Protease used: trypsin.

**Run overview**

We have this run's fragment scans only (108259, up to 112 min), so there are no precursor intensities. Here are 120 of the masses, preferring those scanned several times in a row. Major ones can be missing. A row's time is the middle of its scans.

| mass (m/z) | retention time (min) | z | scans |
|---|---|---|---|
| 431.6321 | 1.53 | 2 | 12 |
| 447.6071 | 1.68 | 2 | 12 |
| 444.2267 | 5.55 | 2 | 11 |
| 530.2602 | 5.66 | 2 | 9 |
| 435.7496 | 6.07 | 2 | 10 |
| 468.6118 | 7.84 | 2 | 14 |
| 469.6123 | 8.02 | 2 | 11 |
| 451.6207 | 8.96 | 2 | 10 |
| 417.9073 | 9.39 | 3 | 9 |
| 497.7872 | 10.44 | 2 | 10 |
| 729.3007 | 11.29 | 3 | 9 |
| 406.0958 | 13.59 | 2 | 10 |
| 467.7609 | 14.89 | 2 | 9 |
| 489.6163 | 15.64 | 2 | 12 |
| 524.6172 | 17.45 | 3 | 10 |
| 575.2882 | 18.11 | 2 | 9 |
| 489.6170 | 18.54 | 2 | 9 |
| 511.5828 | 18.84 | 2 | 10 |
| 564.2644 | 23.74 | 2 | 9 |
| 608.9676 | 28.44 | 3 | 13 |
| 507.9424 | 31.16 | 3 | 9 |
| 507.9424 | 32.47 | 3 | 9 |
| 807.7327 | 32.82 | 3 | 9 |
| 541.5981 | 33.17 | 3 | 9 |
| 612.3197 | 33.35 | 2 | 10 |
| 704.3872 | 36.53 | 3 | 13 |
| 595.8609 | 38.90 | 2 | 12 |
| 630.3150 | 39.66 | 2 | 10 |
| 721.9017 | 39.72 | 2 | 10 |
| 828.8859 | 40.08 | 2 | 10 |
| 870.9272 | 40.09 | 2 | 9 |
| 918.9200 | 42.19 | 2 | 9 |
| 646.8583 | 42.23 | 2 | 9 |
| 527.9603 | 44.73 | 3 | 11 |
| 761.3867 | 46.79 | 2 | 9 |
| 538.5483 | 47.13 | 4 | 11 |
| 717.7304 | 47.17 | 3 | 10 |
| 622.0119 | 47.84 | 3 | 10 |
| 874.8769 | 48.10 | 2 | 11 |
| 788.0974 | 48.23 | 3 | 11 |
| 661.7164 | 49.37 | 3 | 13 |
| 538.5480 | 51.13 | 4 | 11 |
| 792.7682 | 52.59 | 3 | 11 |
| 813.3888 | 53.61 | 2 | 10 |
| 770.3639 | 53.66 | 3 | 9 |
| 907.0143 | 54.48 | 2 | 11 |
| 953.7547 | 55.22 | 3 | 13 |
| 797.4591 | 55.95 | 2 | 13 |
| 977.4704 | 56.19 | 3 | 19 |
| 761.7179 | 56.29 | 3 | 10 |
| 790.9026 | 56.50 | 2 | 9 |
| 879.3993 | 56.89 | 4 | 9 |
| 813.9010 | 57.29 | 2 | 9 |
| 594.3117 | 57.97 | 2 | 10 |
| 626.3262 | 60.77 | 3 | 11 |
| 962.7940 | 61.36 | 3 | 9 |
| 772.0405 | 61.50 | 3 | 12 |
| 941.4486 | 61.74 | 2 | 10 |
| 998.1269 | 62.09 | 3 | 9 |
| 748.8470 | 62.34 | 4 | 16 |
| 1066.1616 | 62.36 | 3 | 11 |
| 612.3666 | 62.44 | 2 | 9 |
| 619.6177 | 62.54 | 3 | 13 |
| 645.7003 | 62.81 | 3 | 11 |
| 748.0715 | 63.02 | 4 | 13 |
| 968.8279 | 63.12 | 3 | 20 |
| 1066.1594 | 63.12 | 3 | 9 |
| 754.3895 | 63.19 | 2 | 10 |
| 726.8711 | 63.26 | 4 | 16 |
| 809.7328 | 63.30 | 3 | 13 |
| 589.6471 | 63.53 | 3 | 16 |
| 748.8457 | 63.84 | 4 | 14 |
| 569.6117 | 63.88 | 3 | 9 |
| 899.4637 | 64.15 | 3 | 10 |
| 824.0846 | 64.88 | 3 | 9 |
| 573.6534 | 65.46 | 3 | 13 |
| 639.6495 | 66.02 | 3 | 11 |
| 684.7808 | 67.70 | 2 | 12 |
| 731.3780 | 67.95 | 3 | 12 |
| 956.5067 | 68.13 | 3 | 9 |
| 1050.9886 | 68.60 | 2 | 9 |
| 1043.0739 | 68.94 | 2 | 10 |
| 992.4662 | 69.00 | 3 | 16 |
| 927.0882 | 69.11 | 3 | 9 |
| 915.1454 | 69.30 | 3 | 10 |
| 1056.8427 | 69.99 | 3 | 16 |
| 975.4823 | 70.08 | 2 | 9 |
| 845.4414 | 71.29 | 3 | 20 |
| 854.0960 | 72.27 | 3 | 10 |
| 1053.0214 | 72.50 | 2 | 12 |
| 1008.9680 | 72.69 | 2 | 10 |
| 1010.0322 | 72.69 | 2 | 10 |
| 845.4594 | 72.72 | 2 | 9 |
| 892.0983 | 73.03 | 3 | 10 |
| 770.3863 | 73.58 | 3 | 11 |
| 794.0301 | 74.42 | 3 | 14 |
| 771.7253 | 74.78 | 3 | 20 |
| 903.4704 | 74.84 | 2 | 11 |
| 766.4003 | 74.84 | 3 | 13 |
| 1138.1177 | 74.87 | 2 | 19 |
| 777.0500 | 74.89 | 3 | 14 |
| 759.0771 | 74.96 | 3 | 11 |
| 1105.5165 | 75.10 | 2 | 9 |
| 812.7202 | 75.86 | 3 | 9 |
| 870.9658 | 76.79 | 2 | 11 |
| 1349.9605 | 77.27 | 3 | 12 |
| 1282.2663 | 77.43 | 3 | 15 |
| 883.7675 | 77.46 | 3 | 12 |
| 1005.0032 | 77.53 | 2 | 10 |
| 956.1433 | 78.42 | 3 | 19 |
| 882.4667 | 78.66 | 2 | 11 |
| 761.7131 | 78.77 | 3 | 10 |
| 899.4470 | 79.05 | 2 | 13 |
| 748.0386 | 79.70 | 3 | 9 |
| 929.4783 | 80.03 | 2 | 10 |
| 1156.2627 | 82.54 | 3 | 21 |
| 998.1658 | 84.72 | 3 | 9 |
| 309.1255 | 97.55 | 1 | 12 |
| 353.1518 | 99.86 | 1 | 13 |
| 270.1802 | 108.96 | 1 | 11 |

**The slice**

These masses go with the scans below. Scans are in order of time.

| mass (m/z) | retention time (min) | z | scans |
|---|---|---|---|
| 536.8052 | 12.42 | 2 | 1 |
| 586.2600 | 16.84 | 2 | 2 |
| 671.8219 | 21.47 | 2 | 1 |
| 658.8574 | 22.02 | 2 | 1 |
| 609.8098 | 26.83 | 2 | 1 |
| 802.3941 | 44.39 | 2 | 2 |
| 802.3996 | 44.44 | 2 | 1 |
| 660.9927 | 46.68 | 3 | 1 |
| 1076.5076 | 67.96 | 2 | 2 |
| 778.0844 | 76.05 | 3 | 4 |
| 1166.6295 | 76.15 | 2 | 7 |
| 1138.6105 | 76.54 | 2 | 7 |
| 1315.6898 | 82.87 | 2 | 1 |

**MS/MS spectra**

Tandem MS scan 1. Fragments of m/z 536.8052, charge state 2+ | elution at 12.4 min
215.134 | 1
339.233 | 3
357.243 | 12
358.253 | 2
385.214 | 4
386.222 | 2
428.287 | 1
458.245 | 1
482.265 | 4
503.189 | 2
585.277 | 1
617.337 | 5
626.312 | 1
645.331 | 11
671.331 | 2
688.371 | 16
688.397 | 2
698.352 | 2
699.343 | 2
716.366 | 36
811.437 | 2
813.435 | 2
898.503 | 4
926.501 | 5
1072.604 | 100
Assignment: RVEPYAPLK, 95%
Ions assigned: 357.243 y3; 385.214 b3; 428.287 y4; 482.265 b4; 617.337 a5; 645.331 b5; 688.371 a6; 688.397 y6; 698.352 b6-H2O; 699.343 b6-NH3; 716.366 b6; 813.435 b7; 898.503 y8-H2O; 926.501 b8; 1072.604 precursor

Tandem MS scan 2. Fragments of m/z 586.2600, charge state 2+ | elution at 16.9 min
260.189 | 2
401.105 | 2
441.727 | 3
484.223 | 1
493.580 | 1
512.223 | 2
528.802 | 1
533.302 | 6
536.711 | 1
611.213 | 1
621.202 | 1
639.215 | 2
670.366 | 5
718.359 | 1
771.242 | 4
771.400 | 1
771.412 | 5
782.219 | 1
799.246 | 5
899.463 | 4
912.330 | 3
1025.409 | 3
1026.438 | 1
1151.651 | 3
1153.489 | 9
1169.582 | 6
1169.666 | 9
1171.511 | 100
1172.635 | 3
Assignment: C[Pyro-carbamidomethyl]EQTHC[Carbamidomethyl]IIK, 75%
Ions assigned: 401.105 b3; 441.727 y7-NH3++; 512.223 int(THC[Carbamidomethyl]I); 533.302 y4; 621.202 b5-H2O; 639.215 b5; 670.366 y5; 771.412 y6; 782.219 b6-NH3; 799.246 b6; 899.463 y7; 912.330 b7; 1025.409 b8; 1171.511 precursor

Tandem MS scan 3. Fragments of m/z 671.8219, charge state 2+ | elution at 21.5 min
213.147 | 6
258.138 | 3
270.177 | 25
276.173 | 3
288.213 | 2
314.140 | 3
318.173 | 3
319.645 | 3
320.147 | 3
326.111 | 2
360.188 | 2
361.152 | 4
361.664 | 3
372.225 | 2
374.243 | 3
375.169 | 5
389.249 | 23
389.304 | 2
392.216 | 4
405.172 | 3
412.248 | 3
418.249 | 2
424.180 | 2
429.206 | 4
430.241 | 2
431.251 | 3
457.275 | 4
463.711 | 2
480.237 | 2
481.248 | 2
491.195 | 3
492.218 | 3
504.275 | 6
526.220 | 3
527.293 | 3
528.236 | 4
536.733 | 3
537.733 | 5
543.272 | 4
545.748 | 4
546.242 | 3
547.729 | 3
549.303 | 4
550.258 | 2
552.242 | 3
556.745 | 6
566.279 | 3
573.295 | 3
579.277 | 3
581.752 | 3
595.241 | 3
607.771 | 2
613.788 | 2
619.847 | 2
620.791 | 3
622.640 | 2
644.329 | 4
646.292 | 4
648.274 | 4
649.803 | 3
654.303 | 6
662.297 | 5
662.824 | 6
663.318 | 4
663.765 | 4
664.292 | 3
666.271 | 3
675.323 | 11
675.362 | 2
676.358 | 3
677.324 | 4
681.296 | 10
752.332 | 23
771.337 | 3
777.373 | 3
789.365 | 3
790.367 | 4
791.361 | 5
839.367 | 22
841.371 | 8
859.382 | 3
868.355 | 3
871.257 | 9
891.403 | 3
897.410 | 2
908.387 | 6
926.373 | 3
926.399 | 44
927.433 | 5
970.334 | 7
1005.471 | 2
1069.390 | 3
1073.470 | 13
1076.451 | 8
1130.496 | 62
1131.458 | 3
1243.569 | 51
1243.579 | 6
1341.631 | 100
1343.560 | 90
Assignment: VLGFSSADSSSASK, 99%
Ions assigned: 270.177 b3; 392.216 y4; 463.711 y10++; 504.275 b5; 528.236 y11-H2O++; 556.745 y12-H2O++; 566.279 y6; 573.295 b6-H2O; 613.788 y13-NH3++; 644.329 b7-H2O; 662.824 precursor-H2O++; 663.318 precursor-NH3++; 681.296 y7; 752.332 y8; 777.373 b8; 839.367 y9; 908.387 y10-H2O; 926.399 y10; 1073.470 y11; 1130.496 y12; 1243.579 y13

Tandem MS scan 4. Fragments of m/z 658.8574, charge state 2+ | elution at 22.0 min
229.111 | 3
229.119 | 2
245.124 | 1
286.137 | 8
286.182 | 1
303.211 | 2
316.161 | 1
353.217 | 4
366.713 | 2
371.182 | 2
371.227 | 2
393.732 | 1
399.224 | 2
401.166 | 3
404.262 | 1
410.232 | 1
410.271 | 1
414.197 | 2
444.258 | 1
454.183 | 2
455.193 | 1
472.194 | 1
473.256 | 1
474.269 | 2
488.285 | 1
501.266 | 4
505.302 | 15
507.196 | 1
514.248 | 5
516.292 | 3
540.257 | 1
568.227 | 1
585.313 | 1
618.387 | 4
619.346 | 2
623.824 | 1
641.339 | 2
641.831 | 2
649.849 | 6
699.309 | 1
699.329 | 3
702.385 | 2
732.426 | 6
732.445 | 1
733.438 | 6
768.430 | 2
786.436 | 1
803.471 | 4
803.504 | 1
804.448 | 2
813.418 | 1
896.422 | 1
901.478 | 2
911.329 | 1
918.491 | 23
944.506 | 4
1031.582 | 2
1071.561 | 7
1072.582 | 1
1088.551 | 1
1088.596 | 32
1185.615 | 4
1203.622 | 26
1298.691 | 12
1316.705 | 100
Assignment: IDGLDANITTKR, 99%
Ions assigned: 229.119 b2; 286.137 b3; 286.182 y2-NH3; 303.211 y2; 366.713 y6++; 371.227 a4; 393.732 y7-NH3++; 399.224 b4; 401.166 int(DGLD); 404.262 y3; 414.197 int(LDAN); 488.285 y4-NH3; 505.302 y4; 514.248 b5; 516.292 y9++; 618.387 y5; 649.849 precursor-H2O++; 699.329 b7; 732.445 y6; 786.436 y7-NH3; 803.471 y7; 896.422 b9-NH3; 901.478 y8-NH3; 918.491 y8; 1031.582 y9; 1071.561 y10-NH3; 1088.596 y10; 1185.615 y11-H2O; 1203.622 y11; 1316.705 precursor

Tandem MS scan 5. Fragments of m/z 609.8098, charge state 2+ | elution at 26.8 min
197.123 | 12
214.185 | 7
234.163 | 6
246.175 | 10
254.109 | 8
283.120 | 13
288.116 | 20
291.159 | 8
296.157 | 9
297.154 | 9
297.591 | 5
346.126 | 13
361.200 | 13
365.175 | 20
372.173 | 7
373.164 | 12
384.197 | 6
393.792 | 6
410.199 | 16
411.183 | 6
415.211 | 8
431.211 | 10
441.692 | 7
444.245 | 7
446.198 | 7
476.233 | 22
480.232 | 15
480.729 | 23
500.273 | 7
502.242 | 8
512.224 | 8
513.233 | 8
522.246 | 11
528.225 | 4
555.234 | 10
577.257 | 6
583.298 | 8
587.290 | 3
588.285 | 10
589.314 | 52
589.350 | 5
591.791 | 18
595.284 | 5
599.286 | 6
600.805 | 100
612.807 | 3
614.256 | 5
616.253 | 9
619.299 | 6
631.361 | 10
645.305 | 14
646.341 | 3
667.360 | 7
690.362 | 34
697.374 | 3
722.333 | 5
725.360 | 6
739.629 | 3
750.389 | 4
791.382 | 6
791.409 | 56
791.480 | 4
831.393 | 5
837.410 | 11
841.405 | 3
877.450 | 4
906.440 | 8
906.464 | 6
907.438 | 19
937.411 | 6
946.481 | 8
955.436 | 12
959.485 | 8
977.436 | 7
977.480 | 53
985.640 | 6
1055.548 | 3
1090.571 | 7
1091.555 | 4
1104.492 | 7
Assignment: QLADTTLDDVK, 99%
Ions assigned: 288.116 int(ADT); 296.157 b3-NH3; 410.199 b4-H2O; 411.183 b4-NH3; 431.211 int(DTTL); 476.233 y4; 480.232 y9-H2O++; 480.729 y9-NH3++; 589.314 y5; 600.805 precursor-H2O++; 690.362 y6; 791.409 y7; 841.405 b8-NH3; 906.440 y8; 955.436 b9-H2O; 977.480 y9; 1090.571 y10

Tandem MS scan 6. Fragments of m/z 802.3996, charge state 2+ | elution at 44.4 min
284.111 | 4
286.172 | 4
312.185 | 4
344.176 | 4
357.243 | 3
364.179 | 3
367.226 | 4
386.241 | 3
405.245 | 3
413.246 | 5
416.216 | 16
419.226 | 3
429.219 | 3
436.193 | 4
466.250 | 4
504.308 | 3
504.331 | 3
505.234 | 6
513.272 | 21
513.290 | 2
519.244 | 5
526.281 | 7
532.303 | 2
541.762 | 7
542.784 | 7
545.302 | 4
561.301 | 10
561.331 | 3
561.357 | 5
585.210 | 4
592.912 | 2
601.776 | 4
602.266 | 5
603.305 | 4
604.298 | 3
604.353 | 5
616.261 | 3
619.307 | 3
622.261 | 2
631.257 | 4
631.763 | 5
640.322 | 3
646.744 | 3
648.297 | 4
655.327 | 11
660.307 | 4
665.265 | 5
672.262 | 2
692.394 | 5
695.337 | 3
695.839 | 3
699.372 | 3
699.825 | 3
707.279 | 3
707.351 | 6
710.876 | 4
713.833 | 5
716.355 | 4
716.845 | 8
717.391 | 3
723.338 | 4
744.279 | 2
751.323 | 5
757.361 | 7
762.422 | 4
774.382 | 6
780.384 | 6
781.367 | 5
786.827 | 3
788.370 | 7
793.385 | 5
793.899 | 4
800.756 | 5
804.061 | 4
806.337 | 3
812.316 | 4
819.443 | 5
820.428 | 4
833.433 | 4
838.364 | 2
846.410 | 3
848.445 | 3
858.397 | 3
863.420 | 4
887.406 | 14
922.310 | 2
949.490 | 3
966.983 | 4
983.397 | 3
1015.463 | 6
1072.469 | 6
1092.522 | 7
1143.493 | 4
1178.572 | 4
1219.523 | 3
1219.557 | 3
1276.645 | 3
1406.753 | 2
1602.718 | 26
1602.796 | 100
Assignment: TALVFGQMNEPPGSR, 98%
Ions assigned: 286.172 b3; 513.272 y5; 532.303 b5; 601.776 y11-NH3++; 699.372 b7-H2O; 707.351 y13-H2O++; 716.355 y13++; 717.391 b7; 793.385 precursor-H2O++; 793.899 precursor-NH3++; 848.445 b8; 887.406 y8; 1015.463 y9; 1072.469 y10; 1219.557 y11

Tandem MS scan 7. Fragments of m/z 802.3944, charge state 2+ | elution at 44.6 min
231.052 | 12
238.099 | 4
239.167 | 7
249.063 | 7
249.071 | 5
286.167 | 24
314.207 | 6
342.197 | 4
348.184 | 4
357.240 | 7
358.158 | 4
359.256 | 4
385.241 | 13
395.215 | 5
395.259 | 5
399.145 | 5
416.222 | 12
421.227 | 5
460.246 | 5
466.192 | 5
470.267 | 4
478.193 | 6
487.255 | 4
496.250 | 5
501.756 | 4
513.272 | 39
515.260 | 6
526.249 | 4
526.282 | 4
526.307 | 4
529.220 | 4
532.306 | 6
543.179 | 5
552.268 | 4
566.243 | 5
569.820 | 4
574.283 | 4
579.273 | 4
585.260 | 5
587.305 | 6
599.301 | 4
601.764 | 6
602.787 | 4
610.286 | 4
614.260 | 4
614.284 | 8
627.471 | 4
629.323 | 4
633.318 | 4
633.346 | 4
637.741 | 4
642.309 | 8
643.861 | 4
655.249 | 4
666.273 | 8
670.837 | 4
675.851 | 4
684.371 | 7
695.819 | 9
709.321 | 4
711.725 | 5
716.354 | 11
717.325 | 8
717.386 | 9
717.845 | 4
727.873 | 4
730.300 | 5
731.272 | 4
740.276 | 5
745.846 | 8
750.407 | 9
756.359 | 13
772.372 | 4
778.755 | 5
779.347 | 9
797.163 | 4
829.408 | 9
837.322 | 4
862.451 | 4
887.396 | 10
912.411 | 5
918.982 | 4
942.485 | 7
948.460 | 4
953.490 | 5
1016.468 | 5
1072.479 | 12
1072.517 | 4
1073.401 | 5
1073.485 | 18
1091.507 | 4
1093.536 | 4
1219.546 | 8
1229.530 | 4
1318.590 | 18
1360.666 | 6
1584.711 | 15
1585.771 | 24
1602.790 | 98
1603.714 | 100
The same precursor as scan 6 and at about the same time. Recurring here: that scan's b5, b7, y5, y8, y10, y11 and y13++.
Assignment: TALVFGQMNEPPGSR, 99%
Ions assigned: 385.241 b4; 416.222 y4; 496.250 y5-NH3; 513.272 y5; 532.306 b5; 601.764 y11-NH3++; 610.286 y11++; 642.309 y6; 716.354 y13++; 717.386 b7; 756.359 y7; 887.396 y8; 1072.479 y10; 1073.485 b10-H2O; 1091.507 b10; 1219.546 y11; 1318.590 y12

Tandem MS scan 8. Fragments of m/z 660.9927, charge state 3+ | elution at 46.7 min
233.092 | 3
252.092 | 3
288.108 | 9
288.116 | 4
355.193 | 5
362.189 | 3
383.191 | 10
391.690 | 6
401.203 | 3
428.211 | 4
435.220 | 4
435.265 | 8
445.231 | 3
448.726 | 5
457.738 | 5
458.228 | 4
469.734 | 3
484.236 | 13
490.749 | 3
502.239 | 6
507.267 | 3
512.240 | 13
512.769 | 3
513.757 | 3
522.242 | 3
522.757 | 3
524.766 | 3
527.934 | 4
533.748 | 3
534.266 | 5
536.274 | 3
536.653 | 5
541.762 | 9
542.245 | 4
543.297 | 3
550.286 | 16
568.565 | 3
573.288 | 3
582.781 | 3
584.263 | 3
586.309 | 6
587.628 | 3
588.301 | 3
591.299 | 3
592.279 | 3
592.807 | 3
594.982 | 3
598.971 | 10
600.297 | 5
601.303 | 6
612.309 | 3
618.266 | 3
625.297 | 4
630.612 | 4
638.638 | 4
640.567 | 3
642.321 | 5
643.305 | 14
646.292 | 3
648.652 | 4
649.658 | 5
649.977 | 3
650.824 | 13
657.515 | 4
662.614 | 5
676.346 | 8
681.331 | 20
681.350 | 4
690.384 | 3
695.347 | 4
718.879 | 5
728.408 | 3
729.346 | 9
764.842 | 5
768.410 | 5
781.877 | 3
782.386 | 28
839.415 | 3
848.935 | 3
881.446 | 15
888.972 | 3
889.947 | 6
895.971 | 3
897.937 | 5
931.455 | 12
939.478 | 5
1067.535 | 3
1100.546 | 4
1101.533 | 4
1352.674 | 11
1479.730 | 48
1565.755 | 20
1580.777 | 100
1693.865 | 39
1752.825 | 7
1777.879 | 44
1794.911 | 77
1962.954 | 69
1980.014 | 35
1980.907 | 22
Assignment: GETLTQREQGVTMDFIR, 99%
Ions assigned: 233.092 int(TM); 288.116 b3; 383.191 b4-H2O; 391.690 y6++; 401.203 b4; 435.265 y3; 445.231 int(ETLT); 458.228 b8++; 469.734 y8++; 484.236 b5-H2O; 524.766 y9-H2O++; 541.762 b10-H2O++; 591.299 b11-H2O++; 598.971 y15+++; 600.297 b11++; 612.309 b6-H2O; 642.321 b12-NH3++; 650.824 b12++; 676.346 y11++; 681.331 y5; 764.842 b14-H2O++; 768.410 b7-H2O; 781.877 y13-H2O++; 782.386 y6; 881.446 y7; 888.972 y15-H2O++; 1100.546 b10; 1479.730 y12; 1580.777 y13; 1693.865 y14; 1777.879 y15-NH3; 1794.911 y15

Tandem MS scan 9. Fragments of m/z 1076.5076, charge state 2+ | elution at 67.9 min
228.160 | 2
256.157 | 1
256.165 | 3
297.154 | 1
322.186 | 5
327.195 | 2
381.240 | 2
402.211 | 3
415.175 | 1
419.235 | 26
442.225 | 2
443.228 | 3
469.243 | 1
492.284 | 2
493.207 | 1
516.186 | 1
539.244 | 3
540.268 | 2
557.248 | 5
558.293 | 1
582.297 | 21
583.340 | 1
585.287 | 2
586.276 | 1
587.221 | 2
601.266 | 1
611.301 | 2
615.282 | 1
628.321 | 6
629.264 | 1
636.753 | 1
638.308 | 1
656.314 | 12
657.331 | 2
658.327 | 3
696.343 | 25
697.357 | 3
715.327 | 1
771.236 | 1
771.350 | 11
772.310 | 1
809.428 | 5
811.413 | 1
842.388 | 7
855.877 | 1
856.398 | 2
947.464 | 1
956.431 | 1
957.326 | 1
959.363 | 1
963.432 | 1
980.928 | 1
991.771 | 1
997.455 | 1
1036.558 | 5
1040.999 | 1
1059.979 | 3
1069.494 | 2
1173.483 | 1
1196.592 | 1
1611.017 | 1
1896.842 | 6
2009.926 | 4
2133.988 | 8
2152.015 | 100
Assignment: AAIADDVDANC[Carbamidomethyl]GGLLNYPFR, 99%
Ions assigned: 256.165 b3; 322.186 y2; 402.211 y3-NH3; 419.235 y3; 442.225 b5; 539.244 b6-H2O; 557.248 b6; 582.297 y4; 638.308 b7-H2O; 656.314 b7; 696.343 y5; 771.350 b8; 809.428 y6; 842.388 b9; 956.431 b10; 1036.558 y9; 1040.999 y19++; 1173.483 b12; 1196.592 y10; 1896.842 y17; 2009.926 y18; 2152.015 precursor

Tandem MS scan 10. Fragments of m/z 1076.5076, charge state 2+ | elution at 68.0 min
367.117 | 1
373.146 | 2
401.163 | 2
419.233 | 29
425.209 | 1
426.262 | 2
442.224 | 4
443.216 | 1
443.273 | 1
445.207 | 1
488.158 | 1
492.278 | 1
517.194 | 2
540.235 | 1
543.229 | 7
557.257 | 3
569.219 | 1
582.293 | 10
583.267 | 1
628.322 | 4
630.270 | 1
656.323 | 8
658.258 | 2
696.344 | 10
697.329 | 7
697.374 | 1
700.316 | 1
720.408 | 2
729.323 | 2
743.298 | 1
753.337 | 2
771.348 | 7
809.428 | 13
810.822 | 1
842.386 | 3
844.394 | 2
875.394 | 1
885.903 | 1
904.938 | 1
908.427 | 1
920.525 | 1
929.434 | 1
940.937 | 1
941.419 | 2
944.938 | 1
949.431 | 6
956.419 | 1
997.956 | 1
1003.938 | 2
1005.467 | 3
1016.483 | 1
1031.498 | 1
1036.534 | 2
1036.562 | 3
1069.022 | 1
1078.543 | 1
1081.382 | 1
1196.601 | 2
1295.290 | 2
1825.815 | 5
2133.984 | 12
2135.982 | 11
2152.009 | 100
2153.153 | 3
The same precursor as scan 9 and at about the same time. Shared peaks include that scan's b9, b10, y3, y4, y5, y6, y9 and y10.
Assignment: AAIADDVDANC[Carbamidomethyl]GGLLNYPFR, 99%
Ions assigned: 401.163 int(ADDV); 419.233 y3; 442.224 b5; 557.257 b6; 582.293 y4; 656.323 b7; 696.344 y5; 753.337 b8-H2O; 771.348 b8; 809.428 y6; 842.386 b9; 956.419 b10; 1005.467 y18++; 1036.562 y9; 1196.601 y10; 1825.815 y16; 2152.009 precursor

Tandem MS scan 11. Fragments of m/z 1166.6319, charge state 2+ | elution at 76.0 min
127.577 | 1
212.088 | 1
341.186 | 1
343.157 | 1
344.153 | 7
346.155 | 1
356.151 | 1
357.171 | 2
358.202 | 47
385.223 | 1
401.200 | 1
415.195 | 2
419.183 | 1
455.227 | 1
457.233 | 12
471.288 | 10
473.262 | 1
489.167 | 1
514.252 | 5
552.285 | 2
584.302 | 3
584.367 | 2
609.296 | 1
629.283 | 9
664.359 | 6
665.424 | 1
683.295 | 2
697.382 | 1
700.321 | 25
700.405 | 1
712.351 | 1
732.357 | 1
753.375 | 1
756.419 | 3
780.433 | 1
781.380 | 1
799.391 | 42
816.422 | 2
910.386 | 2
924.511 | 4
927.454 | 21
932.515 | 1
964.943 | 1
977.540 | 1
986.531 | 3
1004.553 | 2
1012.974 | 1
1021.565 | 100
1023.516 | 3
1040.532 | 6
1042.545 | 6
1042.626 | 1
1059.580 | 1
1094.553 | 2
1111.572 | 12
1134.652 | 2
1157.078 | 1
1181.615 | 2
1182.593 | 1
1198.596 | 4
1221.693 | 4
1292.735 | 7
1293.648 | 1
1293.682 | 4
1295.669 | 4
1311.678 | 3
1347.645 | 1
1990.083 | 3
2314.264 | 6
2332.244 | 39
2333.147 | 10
Assignment: [Carbamidomethyl]-SAQLGDAVQLASLPPAGDILPNK, 75%
Ions assigned: 341.186 y3-NH3; 343.157 int(GDAV); 344.153 b3; 358.202 y3; 457.233 b4; 471.288 y4; 514.252 b5; 584.367 y5; 629.283 b6; 683.295 b7-NH3; 700.321 b7; 756.419 y7; 781.380 b8-H2O; 799.391 b8; 924.511 y9; 927.454 b9; 986.531 y20-NH3++; 1004.553 y10-NH3; 1021.565 y10; 1023.516 b10-NH3; 1040.532 b10; 1094.553 b11-NH3; 1111.572 b11; 1134.652 y11; 1198.596 b12; 1221.693 y12; 1292.735 y13; 1293.682 b13-H2O; 1311.678 b13; 2332.244 precursor

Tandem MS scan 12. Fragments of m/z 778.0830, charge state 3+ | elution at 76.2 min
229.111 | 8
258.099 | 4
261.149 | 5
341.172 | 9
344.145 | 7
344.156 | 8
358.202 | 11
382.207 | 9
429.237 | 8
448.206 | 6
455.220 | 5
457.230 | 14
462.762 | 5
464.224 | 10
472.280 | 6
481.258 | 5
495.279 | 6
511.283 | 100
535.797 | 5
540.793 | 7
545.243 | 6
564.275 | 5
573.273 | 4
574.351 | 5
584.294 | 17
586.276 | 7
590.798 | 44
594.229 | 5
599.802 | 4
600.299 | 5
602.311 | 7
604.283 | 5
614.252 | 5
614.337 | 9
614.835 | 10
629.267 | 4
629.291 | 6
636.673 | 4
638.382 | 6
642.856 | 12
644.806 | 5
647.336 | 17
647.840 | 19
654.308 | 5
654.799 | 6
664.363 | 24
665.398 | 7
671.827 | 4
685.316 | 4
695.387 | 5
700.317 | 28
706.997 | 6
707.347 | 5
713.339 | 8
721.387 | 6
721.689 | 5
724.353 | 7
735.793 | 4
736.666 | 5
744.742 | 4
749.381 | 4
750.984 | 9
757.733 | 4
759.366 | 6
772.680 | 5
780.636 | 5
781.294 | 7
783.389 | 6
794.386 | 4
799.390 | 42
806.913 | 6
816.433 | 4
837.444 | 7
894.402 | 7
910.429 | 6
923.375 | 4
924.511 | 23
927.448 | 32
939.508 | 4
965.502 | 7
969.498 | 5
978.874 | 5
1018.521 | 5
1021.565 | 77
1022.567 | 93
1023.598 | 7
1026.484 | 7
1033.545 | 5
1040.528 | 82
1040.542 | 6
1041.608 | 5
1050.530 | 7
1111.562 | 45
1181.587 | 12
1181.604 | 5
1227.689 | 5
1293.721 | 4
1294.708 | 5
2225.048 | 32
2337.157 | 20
Assignment: [Carbamidomethyl]-SAQLGDAVQLASLPPAGDILPNK, 35%
Ions assigned: 344.156 b3; 358.202 y3; 462.762 y9++; 511.283 y10++; 629.291 b6; 700.317 b7; 799.390 b8; 910.429 b9-NH3; 924.511 y9; 927.448 b9; 1021.565 y10; 1022.567 y10 iso1; 1040.542 b10; 1111.562 b11; 1181.587 b12-NH3

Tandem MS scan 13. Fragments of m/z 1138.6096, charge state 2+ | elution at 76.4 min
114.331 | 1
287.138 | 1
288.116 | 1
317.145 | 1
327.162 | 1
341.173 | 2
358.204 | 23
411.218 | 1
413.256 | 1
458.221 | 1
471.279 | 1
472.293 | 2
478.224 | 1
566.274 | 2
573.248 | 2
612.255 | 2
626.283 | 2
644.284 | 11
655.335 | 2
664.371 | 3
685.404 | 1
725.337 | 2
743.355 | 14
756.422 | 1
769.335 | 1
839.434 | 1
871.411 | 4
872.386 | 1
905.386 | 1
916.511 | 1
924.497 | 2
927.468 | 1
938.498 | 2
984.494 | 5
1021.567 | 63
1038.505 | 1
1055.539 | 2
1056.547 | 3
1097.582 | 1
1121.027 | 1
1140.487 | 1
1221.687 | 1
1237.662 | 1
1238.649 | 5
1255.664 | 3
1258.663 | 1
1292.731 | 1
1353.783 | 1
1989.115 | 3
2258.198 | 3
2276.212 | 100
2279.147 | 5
Assignment: SAQ[Deamidated]LGDAVQLASLPPAGDILPNK, 95%
Ions assigned: 288.116 b3; 358.204 y3; 458.221 b5; 573.248 b6; 626.283 b7-H2O; 644.284 b7; 725.337 b8-H2O; 743.355 b8; 756.422 y7; 871.411 b9; 924.497 y9; 938.498 y19++; 984.494 b10; 1021.567 y10; 1038.505 b11-NH3; 1055.539 b11; 1221.687 y12; 1237.662 b13-H2O; 1238.649 b13-NH3; 1255.664 b13; 1292.731 y13; 1989.115 y20; 2276.212 precursor

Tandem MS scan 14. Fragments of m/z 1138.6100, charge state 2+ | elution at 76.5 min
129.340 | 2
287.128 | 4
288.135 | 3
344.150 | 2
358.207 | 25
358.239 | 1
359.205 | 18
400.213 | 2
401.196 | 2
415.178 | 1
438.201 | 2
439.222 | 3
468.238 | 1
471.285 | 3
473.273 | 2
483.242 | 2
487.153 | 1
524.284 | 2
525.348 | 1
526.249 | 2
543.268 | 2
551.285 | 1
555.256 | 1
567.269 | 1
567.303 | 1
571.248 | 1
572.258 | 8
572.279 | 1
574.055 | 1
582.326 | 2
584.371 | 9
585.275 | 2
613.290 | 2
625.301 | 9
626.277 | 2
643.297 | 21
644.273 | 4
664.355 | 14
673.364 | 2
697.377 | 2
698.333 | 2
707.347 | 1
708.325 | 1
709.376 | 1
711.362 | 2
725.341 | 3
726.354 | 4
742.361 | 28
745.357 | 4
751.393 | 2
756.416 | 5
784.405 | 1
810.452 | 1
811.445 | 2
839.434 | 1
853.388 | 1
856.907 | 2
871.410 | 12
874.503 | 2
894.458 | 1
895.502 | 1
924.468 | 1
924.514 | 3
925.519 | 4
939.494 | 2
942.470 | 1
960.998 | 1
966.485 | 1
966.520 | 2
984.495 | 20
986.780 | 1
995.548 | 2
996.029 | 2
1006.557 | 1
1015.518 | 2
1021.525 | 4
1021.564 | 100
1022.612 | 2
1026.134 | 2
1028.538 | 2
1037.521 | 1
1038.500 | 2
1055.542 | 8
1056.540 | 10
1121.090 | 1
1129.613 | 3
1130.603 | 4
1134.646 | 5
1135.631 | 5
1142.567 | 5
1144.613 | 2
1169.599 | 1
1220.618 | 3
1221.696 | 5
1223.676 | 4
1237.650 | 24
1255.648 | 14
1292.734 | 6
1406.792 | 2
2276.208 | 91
Same precursor as scan 13 and at about the same time. A modification may sit on another residue here, which would move the fragments between the two sites. The peaks in common include that scan's b11, b13, y3, y7, y9, y10, y12 and y13.
Assignment: SAQLGDAVQ[Deamidated]LASLPPAGDILPNK, 98%
Ions assigned: 358.207 y3; 400.213 b4; 415.178 int(DAVQ[Deamidated]); 439.222 b5-H2O; 471.285 y4; 572.258 b6; 584.371 y5; 625.301 b7-H2O; 626.277 b7-NH3; 643.297 b7; 725.341 b8-NH3; 742.361 b8; 756.416 y7; 810.452 y8-NH3; 853.388 b9-H2O; 871.410 b9; 924.514 y9; 966.485 b10-H2O; 984.495 b10; 995.548 y20++; 1021.564 y10; 1037.521 b11-H2O; 1038.500 b11-NH3; 1055.542 b11; 1056.540 b11 iso1; 1129.613 precursor-H2O++; 1134.646 y11; 1142.567 b12; 1221.696 y12; 1237.650 b13-H2O; 1255.648 b13; 1292.734 y13; 2276.208 precursor

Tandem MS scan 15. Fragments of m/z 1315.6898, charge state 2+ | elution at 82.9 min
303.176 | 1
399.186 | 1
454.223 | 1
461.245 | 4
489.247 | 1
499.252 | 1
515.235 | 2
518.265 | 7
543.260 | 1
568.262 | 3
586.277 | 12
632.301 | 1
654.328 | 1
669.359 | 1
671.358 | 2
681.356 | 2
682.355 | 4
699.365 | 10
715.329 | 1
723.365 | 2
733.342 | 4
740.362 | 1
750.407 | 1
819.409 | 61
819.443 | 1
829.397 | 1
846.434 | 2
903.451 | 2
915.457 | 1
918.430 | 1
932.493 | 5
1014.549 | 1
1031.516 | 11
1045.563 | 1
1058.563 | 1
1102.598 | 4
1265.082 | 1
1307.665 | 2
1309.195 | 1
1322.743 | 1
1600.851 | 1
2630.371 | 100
Assignment: IASENAIFGQPETGLGIIPGFGGTQR, 90%
Ions assigned: 303.176 y2; 461.245 y4; 518.265 y5; 586.277 b6; 681.356 b7-H2O; 699.365 b7; 819.409 y8; 846.434 b8; 903.451 b9; 915.457 y9-NH3; 932.493 y9; 1031.516 b10; 1058.563 y21++; 1102.598 y11

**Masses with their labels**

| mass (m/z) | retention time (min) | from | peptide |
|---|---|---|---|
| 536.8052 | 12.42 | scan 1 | RVEPYAPLK |
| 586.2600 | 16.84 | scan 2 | C[Pyro-carbamidomethyl]EQTHC[Carbamidomethyl]IIK (uncertain) |
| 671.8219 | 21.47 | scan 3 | VLGFSSADSSSASK |
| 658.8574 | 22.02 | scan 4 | IDGLDANITTKR |
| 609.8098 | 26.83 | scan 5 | QLADTTLDDVK |
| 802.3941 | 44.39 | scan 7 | TALVFGQMNEPPGSR |
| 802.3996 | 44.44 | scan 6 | TALVFGQMNEPPGSR |
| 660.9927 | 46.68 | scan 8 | GETLTQREQGVTMDFIR |
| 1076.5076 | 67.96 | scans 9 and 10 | AAIADDVDANC[Carbamidomethyl]GGLLNYPFR |
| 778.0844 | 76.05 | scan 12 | [Carbamidomethyl]-SAQLGDAVQLASLPPAGDILPNK (only a guess) |
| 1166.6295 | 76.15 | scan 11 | [Carbamidomethyl]-SAQLGDAVQLASLPPAGDILPNK (uncertain) |
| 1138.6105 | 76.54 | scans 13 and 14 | SAQLGDAVQ[Deamidated]LASLPPAGDILPNK |
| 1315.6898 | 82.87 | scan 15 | IASENAIFGQPETGLGIIPGFGGTQR |